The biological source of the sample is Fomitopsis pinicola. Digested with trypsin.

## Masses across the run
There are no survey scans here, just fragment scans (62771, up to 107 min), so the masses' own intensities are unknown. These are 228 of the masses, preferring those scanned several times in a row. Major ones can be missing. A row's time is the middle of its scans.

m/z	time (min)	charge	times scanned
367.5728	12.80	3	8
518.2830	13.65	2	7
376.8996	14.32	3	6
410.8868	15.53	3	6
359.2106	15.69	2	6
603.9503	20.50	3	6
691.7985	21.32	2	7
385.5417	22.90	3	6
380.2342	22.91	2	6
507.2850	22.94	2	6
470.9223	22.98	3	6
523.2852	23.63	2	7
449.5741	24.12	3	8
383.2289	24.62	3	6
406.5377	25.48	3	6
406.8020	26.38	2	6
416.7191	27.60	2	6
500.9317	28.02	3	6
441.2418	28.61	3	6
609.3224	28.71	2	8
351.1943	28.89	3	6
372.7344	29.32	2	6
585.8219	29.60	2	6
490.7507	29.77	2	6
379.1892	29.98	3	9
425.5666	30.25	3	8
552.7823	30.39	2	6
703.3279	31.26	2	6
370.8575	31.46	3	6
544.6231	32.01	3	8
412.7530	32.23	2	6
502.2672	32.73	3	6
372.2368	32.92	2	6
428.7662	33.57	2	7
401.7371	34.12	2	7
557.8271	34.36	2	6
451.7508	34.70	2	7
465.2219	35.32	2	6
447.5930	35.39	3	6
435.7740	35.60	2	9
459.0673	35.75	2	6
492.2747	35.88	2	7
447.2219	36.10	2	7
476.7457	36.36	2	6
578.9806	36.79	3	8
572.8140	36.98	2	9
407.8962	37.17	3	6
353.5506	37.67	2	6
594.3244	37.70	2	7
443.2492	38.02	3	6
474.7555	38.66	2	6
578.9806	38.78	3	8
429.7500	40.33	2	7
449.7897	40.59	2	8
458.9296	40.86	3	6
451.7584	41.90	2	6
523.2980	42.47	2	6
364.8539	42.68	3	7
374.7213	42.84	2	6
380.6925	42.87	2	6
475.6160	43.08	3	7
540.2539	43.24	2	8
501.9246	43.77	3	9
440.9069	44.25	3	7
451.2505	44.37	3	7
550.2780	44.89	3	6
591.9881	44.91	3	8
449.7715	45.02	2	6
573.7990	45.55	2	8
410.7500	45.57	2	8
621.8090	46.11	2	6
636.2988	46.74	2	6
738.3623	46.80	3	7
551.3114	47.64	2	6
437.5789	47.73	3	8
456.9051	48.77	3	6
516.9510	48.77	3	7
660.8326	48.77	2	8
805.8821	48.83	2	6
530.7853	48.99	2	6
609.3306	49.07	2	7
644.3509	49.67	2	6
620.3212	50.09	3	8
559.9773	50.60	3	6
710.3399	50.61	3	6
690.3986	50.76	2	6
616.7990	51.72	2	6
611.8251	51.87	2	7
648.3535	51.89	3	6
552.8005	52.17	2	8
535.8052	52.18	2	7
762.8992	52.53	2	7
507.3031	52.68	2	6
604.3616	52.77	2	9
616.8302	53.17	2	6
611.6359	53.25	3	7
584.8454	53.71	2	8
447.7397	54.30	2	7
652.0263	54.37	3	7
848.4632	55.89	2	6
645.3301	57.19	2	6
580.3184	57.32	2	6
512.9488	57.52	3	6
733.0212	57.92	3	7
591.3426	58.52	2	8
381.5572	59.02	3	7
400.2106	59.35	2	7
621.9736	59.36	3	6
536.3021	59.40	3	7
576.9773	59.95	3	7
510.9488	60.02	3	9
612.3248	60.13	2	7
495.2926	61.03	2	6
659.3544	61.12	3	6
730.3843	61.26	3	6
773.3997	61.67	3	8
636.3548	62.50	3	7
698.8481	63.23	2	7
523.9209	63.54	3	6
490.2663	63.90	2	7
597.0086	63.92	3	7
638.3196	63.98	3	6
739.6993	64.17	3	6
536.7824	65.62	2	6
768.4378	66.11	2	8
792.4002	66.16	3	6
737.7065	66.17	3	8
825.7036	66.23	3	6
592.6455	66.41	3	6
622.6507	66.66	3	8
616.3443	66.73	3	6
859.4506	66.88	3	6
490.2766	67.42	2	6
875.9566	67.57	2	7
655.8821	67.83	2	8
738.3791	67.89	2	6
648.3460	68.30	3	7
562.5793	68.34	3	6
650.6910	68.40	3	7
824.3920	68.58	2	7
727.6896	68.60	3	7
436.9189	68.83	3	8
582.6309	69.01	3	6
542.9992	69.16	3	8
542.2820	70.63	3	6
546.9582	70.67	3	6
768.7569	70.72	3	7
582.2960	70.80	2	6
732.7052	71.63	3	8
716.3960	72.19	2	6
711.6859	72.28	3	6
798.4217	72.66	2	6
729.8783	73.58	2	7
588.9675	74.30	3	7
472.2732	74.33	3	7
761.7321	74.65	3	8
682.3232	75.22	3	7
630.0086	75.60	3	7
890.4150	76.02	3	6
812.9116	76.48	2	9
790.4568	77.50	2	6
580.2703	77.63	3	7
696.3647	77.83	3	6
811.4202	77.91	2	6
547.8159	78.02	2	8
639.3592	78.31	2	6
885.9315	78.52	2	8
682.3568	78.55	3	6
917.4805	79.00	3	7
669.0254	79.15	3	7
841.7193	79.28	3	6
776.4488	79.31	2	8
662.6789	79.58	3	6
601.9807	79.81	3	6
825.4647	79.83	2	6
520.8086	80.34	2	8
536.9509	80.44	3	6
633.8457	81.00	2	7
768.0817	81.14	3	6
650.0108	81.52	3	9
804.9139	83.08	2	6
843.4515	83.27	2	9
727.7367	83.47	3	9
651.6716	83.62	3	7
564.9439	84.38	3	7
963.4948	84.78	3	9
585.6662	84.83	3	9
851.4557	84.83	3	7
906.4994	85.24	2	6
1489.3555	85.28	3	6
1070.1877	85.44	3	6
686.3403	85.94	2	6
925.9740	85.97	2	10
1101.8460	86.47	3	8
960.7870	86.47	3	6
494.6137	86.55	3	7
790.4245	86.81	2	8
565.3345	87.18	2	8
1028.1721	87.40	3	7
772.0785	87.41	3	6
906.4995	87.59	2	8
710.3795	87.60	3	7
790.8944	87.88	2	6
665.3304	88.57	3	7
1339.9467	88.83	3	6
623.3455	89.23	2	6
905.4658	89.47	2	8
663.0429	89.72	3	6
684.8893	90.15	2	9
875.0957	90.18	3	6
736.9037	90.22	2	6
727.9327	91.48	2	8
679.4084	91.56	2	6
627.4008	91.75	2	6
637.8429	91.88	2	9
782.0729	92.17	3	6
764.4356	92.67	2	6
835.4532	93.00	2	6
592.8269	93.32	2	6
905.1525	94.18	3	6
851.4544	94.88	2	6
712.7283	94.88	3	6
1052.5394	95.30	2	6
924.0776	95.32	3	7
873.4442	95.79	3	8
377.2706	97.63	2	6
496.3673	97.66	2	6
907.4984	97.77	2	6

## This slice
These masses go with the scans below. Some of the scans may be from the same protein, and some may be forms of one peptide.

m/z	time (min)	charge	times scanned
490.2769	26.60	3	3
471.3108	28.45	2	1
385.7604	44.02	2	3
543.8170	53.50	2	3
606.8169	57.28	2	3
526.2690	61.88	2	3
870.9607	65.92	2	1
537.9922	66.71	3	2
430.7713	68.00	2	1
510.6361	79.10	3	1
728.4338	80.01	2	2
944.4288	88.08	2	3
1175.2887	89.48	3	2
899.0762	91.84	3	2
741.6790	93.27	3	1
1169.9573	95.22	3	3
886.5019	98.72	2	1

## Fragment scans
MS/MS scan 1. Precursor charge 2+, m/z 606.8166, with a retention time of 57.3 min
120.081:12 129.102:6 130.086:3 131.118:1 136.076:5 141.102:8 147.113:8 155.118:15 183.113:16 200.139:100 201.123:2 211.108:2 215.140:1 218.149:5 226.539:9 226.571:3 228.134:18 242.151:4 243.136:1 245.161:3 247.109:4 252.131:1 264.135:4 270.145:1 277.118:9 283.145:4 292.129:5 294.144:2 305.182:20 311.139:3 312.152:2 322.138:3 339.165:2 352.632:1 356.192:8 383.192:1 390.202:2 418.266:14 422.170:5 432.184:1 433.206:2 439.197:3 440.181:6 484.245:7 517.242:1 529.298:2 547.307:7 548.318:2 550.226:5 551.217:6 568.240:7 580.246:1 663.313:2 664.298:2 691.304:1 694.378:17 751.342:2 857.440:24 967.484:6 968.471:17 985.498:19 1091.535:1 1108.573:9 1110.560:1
Fragment ions: 147.113 y1 +K, 218.149 y2 +A, 305.182 y3 +S, 418.266 y4 +I, 547.307 y5 +E, 694.378 y6 +F, 857.440 y7 +Y, 985.498 y8 +Q, 228.134 b2 +NI, 356.192 b3 +Q, 129.102 y1-H2O, 130.086 y1-NH3, 201.123 y2-NH3, 529.298 y5-H2O, 967.484 y8-H2O, 968.471 y8-NH3, 484.245 y8-H2O^2+, 211.108 b2-NH3, 339.165 b3-NH3, 200.139 a2, 242.151 internal IQ, 264.135 internal QY-CO, 277.118 internal FE, 283.145 internal YF-CO, 292.129 internal QY, 311.139 internal YF, 390.202 internal FEI, 422.170 internal YFE-H2O, 439.197 internal QYF, 440.181 internal YFE, 568.240 internal QYFE, 120.081 imm(F), 136.076 imm(Y)
Proposed peptide: NIQYFEISAK
Posterior probability: 0.99

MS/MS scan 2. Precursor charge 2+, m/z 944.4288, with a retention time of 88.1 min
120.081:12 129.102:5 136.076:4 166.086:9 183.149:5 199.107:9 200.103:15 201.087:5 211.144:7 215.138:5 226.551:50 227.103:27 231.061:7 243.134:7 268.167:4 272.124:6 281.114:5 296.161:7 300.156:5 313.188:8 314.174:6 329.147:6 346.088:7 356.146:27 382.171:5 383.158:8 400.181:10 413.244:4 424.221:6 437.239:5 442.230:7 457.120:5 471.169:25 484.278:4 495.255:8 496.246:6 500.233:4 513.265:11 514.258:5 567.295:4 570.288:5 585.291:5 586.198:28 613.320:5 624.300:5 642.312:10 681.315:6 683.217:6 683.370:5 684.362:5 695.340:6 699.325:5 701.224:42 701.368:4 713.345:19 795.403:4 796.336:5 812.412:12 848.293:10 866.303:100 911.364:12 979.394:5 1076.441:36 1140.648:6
Fragment ions: 166.086 y1 +F, 281.114 y2 +D, 866.303 y7, 979.394 y8 +L, 1076.441 y9 +P, 243.134 b2 +EL, 314.174 b3 +A, 442.230 b4 +Q, 513.265 b5 +A, 642.312 b6 +E, 713.345 b7 +A, 812.412 b8 +V, 848.293 y7-H2O, 296.161 b3-H2O, 424.221 b4-H2O, 495.255 b5-H2O, 496.246 b5-NH3, 624.300 b6-H2O, 695.340 b7-H2O, 215.138 a2, 183.149 internal PL-CO, 199.107 internal PE-CO, 200.103 internal AQ, 201.087 internal AE, 211.144 internal PL, 227.103 internal PE, 231.061 internal DD, 268.167 internal AVP, 272.124 internal AEA, 300.156 internal EAV, 313.188 internal LAQ, 329.147 internal QAE, 346.088 internal DDD, 356.146 internal PEE, 400.181 internal AQAE, 437.239 internal PLPE, 471.169 internal PEED, 586.198 internal PEEDD, 701.224 internal PEEDDD, 120.081 imm(F)
Proposed peptide: ELAQAEAVPLPEEDDDF
Posterior probability: 0.99

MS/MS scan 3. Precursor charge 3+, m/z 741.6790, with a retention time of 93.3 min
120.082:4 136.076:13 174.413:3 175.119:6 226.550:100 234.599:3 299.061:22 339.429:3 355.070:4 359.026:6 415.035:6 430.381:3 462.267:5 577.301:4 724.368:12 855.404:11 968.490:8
Fragment ions: 175.119 y1 +R, 462.267 y4 +VTS, 577.301 y5 +D, 724.368 y6 +F, 855.404 y7 +M, 968.490 y8 +I, 120.082 imm(F), 136.076 imm(Y)
Proposed peptide: DGYYIQGQC(cam)GIIMFDVTSR
Posterior probability: 0.90

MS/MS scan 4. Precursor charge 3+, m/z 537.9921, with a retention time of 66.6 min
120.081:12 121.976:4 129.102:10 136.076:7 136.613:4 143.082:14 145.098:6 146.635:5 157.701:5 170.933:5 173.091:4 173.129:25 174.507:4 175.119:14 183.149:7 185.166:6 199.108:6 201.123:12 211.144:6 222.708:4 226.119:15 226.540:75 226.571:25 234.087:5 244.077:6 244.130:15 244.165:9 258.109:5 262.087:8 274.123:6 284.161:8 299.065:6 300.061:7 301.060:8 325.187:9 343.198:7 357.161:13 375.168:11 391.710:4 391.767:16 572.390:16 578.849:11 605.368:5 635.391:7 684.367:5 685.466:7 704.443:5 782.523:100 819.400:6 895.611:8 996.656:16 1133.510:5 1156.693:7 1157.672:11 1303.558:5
Fragment ions: 175.119 y1 +R, 572.390 y5, 782.523 y7 +PL, 391.767 y7^2+, 895.611 y8 +I, 996.656 y9 +T, 1156.693 y10 +C(cam), 578.849 y10^2+, 635.391 y11^2+ +I, 143.082 b2 +AA, 244.130 b3 +T, 343.198 b4 +V, 226.119 b3-H2O, 325.187 b4-H2O, 145.098 internal AT-CO, 173.091 internal AT, 173.129 internal TV-CO, 183.149 internal IP-CO, 201.123 internal TV, 211.144 internal IP, 244.077 internal C(cam)T-H2O, 262.087 internal C(cam)T, 274.123 internal IC(cam), 357.161 internal IC(cam)T-H2O, 375.168 internal IC(cam)T
Proposed peptide: AATVIC(cam)TIPLGVLKR
Posterior probability: 0.99

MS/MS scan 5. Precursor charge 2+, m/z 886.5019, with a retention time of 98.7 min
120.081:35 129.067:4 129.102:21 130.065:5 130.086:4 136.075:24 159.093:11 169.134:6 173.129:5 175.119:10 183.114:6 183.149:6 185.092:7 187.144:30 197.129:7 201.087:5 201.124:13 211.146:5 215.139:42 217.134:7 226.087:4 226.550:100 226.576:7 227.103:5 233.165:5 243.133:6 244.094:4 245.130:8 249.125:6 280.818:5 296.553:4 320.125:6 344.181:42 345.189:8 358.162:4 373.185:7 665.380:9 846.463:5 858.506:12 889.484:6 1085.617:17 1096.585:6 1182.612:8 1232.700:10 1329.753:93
Fragment ions: 175.119 y1 +R, 858.506 y7, 1232.700 y11, 1329.753 y12 +P, 665.380 y12^2+, 215.139 b2 +TL, 344.181 b3 +E, 197.129 b2-H2O, 187.144 a2, 129.067 internal GA, 173.129 internal LS-CO, 183.114 internal LS-H2O, 201.124 internal LS, 217.134 internal PF-CO, 243.133 internal LE, 245.130 internal PF, 373.185 internal PFGA, 120.081 imm(F)
Proposed peptide: TLEVPFGAVLEQLSLR
Posterior probability: 0.90

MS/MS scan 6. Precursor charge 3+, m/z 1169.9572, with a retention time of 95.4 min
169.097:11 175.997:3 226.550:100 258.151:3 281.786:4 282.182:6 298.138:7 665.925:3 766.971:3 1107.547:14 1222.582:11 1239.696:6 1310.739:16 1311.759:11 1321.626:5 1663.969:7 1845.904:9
Fragment ions: 1107.547 y9, 1222.582 y10 +D, 1321.626 y11 +V, 1845.904 y16, 1239.696 b12, 1310.739 b13 +A, 282.182 internal PAL, 298.138 internal PAE
Proposed peptide: KLVGNPALEFVAAPALAPAEVQVDPALMEQYQK
Posterior probability: 0.60

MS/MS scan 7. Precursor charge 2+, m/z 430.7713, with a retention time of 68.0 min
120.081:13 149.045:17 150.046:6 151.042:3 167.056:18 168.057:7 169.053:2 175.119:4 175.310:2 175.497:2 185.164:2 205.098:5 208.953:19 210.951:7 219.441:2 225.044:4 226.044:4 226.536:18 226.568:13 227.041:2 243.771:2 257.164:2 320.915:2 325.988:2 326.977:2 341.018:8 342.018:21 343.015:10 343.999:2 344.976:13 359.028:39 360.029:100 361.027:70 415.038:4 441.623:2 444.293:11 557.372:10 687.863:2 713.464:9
Fragment ions: 175.119 y1 +R, 444.293 y4 +GLV, 557.372 y5 +L, 713.464 y7 +GV, 205.098 b2 +FG, 257.164 y2-NH3, 120.081 imm(F)
Proposed peptide: FGVLGLVR
Posterior probability: 0.90

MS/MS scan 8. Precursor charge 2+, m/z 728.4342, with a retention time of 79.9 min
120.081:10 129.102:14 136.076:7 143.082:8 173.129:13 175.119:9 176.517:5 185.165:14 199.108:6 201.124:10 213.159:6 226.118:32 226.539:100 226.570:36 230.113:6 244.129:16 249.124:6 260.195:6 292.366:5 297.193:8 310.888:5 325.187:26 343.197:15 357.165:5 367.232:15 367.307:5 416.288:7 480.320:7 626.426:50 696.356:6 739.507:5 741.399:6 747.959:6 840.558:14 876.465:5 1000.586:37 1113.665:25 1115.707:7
Relative to scan 4, this peptide measures about 156.10 Da lighter. Recurring here: scan 4's b2, b3 and b4. Moved by the same mass: scan 4's y5 to 416.288 (y4 here), y7 to 626.426 (y6 here), y8 to 739.507 (y7 here), y9 to 840.558 (y8 here), y10 to 1000.586 (y9 here).
Fragment ions: 260.195 y2 +LK, 416.288 y4 +GV, 626.426 y6 +PL, 739.507 y7 +I, 840.558 y8 +T, 1000.586 y9 +C(cam), 1113.665 y10 +I, 143.082 b2 +AA, 244.129 b3 +T, 343.197 b4 +V, 129.102 y1-H2O, 226.118 b3-H2O, 325.187 b4-H2O, 173.129 internal TV-CO, 185.165 internal VI-CO, 201.124 internal TV, 213.159 internal VI, 367.232 internal PLGV, 480.320 internal PLGVL
Proposed peptide: AATVIC(cam)TIPLGVLK
Posterior probability: 0.99

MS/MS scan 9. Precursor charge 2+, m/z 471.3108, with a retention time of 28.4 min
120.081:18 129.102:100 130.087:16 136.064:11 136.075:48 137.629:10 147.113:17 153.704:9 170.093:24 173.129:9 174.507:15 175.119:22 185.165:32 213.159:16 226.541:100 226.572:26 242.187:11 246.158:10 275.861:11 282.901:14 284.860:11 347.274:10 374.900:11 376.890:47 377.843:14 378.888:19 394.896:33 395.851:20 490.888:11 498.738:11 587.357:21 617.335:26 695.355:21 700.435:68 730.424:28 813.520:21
Fragment ions: 175.119 y1 +R, 246.158 y2 +A, 587.357 y5 +VLE, 700.435 y6 +L, 813.520 y7 +I, 242.187 b2 +KI
Proposed peptide: KILVLEAR
Posterior probability: 0.98

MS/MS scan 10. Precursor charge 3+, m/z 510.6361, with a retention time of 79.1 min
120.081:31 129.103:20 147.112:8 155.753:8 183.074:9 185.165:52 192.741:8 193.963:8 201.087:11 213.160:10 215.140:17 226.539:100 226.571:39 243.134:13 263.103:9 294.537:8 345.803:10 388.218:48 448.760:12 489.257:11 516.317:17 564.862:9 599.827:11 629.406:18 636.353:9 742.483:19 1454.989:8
Fragment ions: 147.112 y1 +K, 388.218 y4 +PGS, 516.317 y5 +K, 629.406 y6 +L, 742.483 y7 +L, 213.160 b2 +VL, 129.103 y1-H2O, 185.165 a2, 120.081 imm(F)
Proposed peptide: VLEAFDLLLKPGSK
Posterior probability: 0.90

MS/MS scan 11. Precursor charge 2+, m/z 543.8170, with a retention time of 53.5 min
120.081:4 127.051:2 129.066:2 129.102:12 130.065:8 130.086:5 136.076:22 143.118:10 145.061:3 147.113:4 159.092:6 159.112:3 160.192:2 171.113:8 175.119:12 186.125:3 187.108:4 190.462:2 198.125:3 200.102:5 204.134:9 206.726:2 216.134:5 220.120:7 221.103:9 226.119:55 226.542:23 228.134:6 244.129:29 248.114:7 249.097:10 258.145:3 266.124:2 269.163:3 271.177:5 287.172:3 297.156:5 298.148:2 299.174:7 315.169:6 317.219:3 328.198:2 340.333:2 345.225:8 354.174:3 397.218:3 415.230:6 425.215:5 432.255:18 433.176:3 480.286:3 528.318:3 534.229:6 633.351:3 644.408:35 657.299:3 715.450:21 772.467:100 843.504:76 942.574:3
Fragment ions: 175.119 y1 +R, 345.225 y3 +GL, 432.255 y4 +S, 644.408 y6 +VI, 715.450 y7 +A, 772.467 y8 +G, 843.504 y9 +A, 942.574 y10 +V, 145.061 b2 +GS, 244.129 b3 +V, 315.169 b4 +A, 271.177 y2-NH3, 328.198 y3-NH3, 415.230 y4-NH3, 528.318 y5-NH3, 127.051 b2-H2O, 226.119 b3-H2O, 297.156 b4-H2O, 354.174 b5-H2O, 425.215 b6-H2O, 216.134 a3, 287.172 a4, 129.066 internal AG, 143.118 internal VA-CO, 159.112 internal SV-CO, 171.113 internal VA, 187.108 internal SV, 200.102 internal AGA, 228.134 internal VAG, 258.145 internal SVA, 299.174 internal VAGA
Proposed peptide: GSVAGAVISGLR
Posterior probability: 0.99

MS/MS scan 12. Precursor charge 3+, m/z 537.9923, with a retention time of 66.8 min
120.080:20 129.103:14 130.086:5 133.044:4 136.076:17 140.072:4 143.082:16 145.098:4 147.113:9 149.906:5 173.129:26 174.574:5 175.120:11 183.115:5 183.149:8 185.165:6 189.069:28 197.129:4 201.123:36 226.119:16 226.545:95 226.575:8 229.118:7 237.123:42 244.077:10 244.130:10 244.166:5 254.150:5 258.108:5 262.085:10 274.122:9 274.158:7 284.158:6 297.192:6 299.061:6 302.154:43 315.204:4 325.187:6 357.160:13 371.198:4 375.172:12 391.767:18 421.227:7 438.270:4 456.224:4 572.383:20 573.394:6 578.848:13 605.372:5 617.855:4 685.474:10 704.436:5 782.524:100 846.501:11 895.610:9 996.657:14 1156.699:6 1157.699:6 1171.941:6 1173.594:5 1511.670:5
The same precursor as scan 4 and at about the same time. Shared peaks include scan 4's y1, y5, y7, y7^2+, y8, y9, y10 and y10^2+.
Fragment ions: 175.120 y1 +R, 572.383 y5, 685.474 y6 +L, 782.524 y7 +P, 391.767 y7^2+, 895.610 y8 +I, 996.657 y9 +T, 1156.699 y10 +C(cam), 578.848 y10^2+, 143.082 b2 +AA, 244.130 b3 +T, 226.119 b3-H2O, 325.187 b4-H2O, 438.270 b5-H2O, 357.160 internal IC(cam)T-H2O, 375.172 internal IC(cam)T, 133.044 imm(C(cam)), 1157.699 y10 iso1
Proposed peptide: AATVIC(cam)TIPLGVLKR
Posterior probability: 0.99

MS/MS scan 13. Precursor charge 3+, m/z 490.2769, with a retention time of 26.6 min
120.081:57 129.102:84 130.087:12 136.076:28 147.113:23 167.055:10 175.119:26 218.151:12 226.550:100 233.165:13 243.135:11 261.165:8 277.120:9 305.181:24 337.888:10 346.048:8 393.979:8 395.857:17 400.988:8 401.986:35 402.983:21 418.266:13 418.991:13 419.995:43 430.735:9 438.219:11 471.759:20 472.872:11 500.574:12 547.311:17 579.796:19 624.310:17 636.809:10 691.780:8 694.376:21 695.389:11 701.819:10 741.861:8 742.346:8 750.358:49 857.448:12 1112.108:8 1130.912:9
Relative to scan 1, this peptide measures about 256.19 Da heavier. The peaks in common include scan 1's y1, y2, y3, y4, y5, y6 and y7.
Fragment ions: 147.113 y1 +K, 218.151 y2 +A, 305.181 y3 +S, 418.266 y4 +I, 547.311 y5 +E, 694.376 y6 +F, 857.448 y7 +Y, 129.102 b2^2+ +KK, 130.087 y1-NH3, 120.081 imm(F), 136.076 imm(Y)
Proposed peptide: KKNIQYFEISAK
Posterior probability: 0.99

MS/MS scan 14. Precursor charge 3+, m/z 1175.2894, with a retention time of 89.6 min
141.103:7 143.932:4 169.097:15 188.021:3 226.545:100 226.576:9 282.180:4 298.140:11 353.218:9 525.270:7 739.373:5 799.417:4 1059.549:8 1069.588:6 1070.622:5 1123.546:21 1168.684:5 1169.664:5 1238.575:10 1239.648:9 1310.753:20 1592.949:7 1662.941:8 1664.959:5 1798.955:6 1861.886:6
Fragment ions: 1123.546 y9, 1238.575 y10 +D, 1861.886 y16, 1069.588 b10, 1168.684 b11 +V, 1310.753 b13 +AA, 1662.941 b17, 1059.549 y9-CH4SO, 282.180 internal PAL, 298.140 internal PAE, 353.218 internal APAL, 525.270 internal PAEVQ
Proposed peptide: KLVGNPALEFVAAPALAPAEVQVDPALM(ox)EQYQK
Posterior probability: 0.60

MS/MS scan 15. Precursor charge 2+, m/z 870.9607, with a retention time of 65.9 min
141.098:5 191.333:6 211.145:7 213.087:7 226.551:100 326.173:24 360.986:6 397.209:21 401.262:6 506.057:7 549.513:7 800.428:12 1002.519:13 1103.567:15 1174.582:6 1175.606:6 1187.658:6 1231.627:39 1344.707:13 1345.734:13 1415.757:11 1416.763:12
Fragment ions: 800.428 y8, 1002.519 y10 +TT, 1103.567 y11 +T, 1231.627 y13 +GA, 1344.707 y14 +L, 1415.757 y15 +A, 213.087 b2 +DP, 326.173 b3 +L, 397.209 b4 +A, 211.145 internal PL, 1416.763 y15 iso1
Proposed peptide: DPLALGATTTPSVVGEGR
Posterior probability: 0.90

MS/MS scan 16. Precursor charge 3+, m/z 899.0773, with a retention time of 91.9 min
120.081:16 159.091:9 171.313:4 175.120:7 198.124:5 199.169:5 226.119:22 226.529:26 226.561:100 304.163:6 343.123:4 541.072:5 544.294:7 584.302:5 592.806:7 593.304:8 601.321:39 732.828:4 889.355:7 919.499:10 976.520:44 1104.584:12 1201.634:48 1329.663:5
Fragment ions: 175.120 y1 +R, 304.163 y2 +E, 919.499 y8, 976.520 y9 +G, 1104.584 y10 +Q, 1201.634 y11 +P, 601.321 y11^2+, 889.355 b7, 592.806 y11-NH3^2+, 198.124 internal PQ-CO, 226.119 internal PQ, 120.081 imm(F), 159.091 imm(W), 593.304 y11-NH3^2+ iso1
Proposed peptide: WTGWEDNFAGSDGAPQGGFQALVER
Posterior probability: 0.90

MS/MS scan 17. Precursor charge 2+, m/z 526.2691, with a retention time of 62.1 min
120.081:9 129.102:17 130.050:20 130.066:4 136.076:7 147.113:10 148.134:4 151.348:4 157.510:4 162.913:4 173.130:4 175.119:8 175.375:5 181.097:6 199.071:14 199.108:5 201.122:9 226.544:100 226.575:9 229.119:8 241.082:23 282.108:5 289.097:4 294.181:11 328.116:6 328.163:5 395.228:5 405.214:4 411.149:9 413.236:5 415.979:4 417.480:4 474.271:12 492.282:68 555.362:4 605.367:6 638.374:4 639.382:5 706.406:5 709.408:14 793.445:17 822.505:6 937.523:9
Fragment ions: 147.113 y1 +K, 294.181 y2 +F, 395.228 y3 +T, 492.282 y4 +P, 605.367 y5 +I, 793.445 y7 +ST, 130.050 b1 +(ac)-S, 129.102 y1-H2O, 474.271 y4-H2O, 241.082 b2-H2O, 328.116 b3-H2O, 120.081 imm(F)
Proposed peptide: (ac)-SESTIPTFK
Posterior probability: 0.99

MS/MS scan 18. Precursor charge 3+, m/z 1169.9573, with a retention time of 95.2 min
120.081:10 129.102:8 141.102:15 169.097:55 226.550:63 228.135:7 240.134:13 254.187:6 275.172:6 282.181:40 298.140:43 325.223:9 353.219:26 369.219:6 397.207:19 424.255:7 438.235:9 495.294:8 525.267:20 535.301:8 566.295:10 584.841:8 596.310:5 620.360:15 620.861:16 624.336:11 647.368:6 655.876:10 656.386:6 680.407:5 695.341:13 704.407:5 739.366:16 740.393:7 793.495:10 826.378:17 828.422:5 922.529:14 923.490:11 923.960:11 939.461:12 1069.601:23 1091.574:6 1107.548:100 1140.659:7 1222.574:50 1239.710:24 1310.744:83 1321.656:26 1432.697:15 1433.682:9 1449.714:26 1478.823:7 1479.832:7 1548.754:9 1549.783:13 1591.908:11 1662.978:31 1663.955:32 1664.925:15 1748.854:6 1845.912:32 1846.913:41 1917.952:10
Fragment ions: 275.172 y2 +QK, 438.235 y3 +Y, 566.295 y4 +Q, 695.341 y5 +E, 826.378 y6 +M, 939.461 y7 +L, 1107.548 y9 +PA, 1222.574 y10 +D, 1321.656 y11 +V, 1449.714 y12 +Q, 1548.754 y13 +V, 1748.854 y15 +AE, 1845.912 y16 +P, 680.407 b7, 793.495 b8 +L, 922.529 b9 +E, 1069.601 b10 +F, 535.301 b10^2+, 584.841 b11^2+ +V, 1239.710 b12 +A, 620.360 b12^2+, 1310.744 b13 +A, 655.876 b13^2+, 704.407 b14^2+ +P, 1478.823 b15 +A, 1591.908 b16 +L, 1662.978 b17 +A, 129.102 y1-H2O, 1432.697 y12-NH3, 495.294 b5-NH3, 647.368 b13-NH3^2+, 141.102 internal PA-CO, 169.097 internal PA, 228.135 internal VQ, 240.134 internal AAP, 282.181 internal PAL, 298.140 internal PAE, 353.219 internal APAL, 397.207 internal PAEV, 525.267 internal PAEVQ, 624.336 internal PAEVQV, 120.081 imm(F), 620.861 b12^2+ iso1, 1479.832 b15 iso1, 1846.913 y16 iso1
Proposed peptide: KLVGNPALEFVAAPALAPAEVQVDPALMEQYQK
Posterior probability: 0.99

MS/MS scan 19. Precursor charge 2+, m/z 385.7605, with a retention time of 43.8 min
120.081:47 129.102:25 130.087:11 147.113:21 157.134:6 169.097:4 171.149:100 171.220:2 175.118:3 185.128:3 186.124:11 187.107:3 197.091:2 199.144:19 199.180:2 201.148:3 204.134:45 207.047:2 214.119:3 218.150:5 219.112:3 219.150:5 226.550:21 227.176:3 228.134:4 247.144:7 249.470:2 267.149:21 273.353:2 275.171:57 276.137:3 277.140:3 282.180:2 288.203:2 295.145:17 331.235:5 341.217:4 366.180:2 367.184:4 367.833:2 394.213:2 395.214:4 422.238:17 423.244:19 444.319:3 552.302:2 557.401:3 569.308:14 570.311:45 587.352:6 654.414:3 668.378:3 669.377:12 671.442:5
Fragment ions: 147.113 y1 +K, 218.150 y2 +A, 331.235 y3 +L, 444.319 y4 +L, 557.401 y5 +L, 671.442 y6 +N, 214.119 b2 +VN, 129.102 y1-H2O, 130.087 y1-NH3, 654.414 y6-NH3, 197.091 b2-NH3, 186.124 a2
Proposed peptide: VNLLLAK
Posterior probability: 0.90
Another precursor seems to contribute: VVFFAGK [z=2] - 199.144 b2, 204.134 y2, 275.171 y3, 422.238 y4, 569.308 y5, 668.378 y6

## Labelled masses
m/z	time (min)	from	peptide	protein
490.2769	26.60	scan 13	KKNIQYFEISAK	GTP-binding nuclear protein (S8EPI9)
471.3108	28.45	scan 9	KILVLEAR	Amine oxidase domain-containing protein (S8EE94)
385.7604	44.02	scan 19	VNLLLAK	Amine oxidase domain-containing protein (S8EE94)
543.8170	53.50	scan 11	GSVAGAVISGLR	Amine oxidase domain-containing protein (S8EE94)
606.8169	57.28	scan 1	NIQYFEISAK	GTP-binding nuclear protein (S8EPI9)
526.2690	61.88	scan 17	(ac)-SESTIPTFK	GTP-binding nuclear protein (S8EPI9)
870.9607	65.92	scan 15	DPLALGATTTPSVVGEGR	Amine oxidase domain-containing protein (S8EE94)
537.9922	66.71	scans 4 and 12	AATVIC(cam)TIPLGVLKR	Amine oxidase domain-containing protein (S8EE94)
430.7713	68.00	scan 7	FGVLGLVR	NAD-binding protein (S8DT73)
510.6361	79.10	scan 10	VLEAFDLLLKPGSK	NAD-binding protein (S8DT73)
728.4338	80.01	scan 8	AATVIC(cam)TIPLGVLK	Amine oxidase domain-containing protein (S8EE94)
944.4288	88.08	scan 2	ELAQAEAVPLPEEDDDF	GTP-binding nuclear protein (S8EPI9)
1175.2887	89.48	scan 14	KLVGNPALEFVAAPALAPAEVQVDPALM(ox)EQYQK (uncertain)	GTP-binding nuclear protein (S8EPI9), if the peptide is right
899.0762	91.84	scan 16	WTGWEDNFAGSDGAPQGGFQALVER	Amine oxidase domain-containing protein (S8EE94)
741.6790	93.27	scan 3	DGYYIQGQC(cam)GIIMFDVTSR	GTP-binding nuclear protein (S8EPI9)
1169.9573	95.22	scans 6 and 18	KLVGNPALEFVAAPALAPAEVQVDPALMEQYQK	GTP-binding nuclear protein (S8EPI9)
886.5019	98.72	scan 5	TLEVPFGAVLEQLSLR	Amine oxidase domain-containing protein (S8EE94)

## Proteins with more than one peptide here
- Scans 1, 2, 3, 13, 17 and 18: 6 peptides of GTP-binding nuclear protein (FOMPIDRAFT_1021148, S8EPI9, Fomitopsis schrenkii). These scans cover residues 2-10, 75-93, 139-150 and 165-214 of its 214 residues. Scans 6 and 14 may belong here too.
- Scans 4, 5, 8, 9, 11, 12, 15, 16 and 19: 8 peptides of Amine oxidase domain-containing protein (FOMPIDRAFT_1046867, S8EE94, Fomitopsis schrenkii). These scans cover residues 28-35, 160-200, 240-254, 394-411, 441-452 and 457-463 of its 467 residues.
- Scans 7 and 10: 2 peptides of NAD-binding protein (FOMPIDRAFT_55339, S8DT73, Fomitopsis schrenkii). These scans cover residues 153-160 and 206-219 of its 253 residues.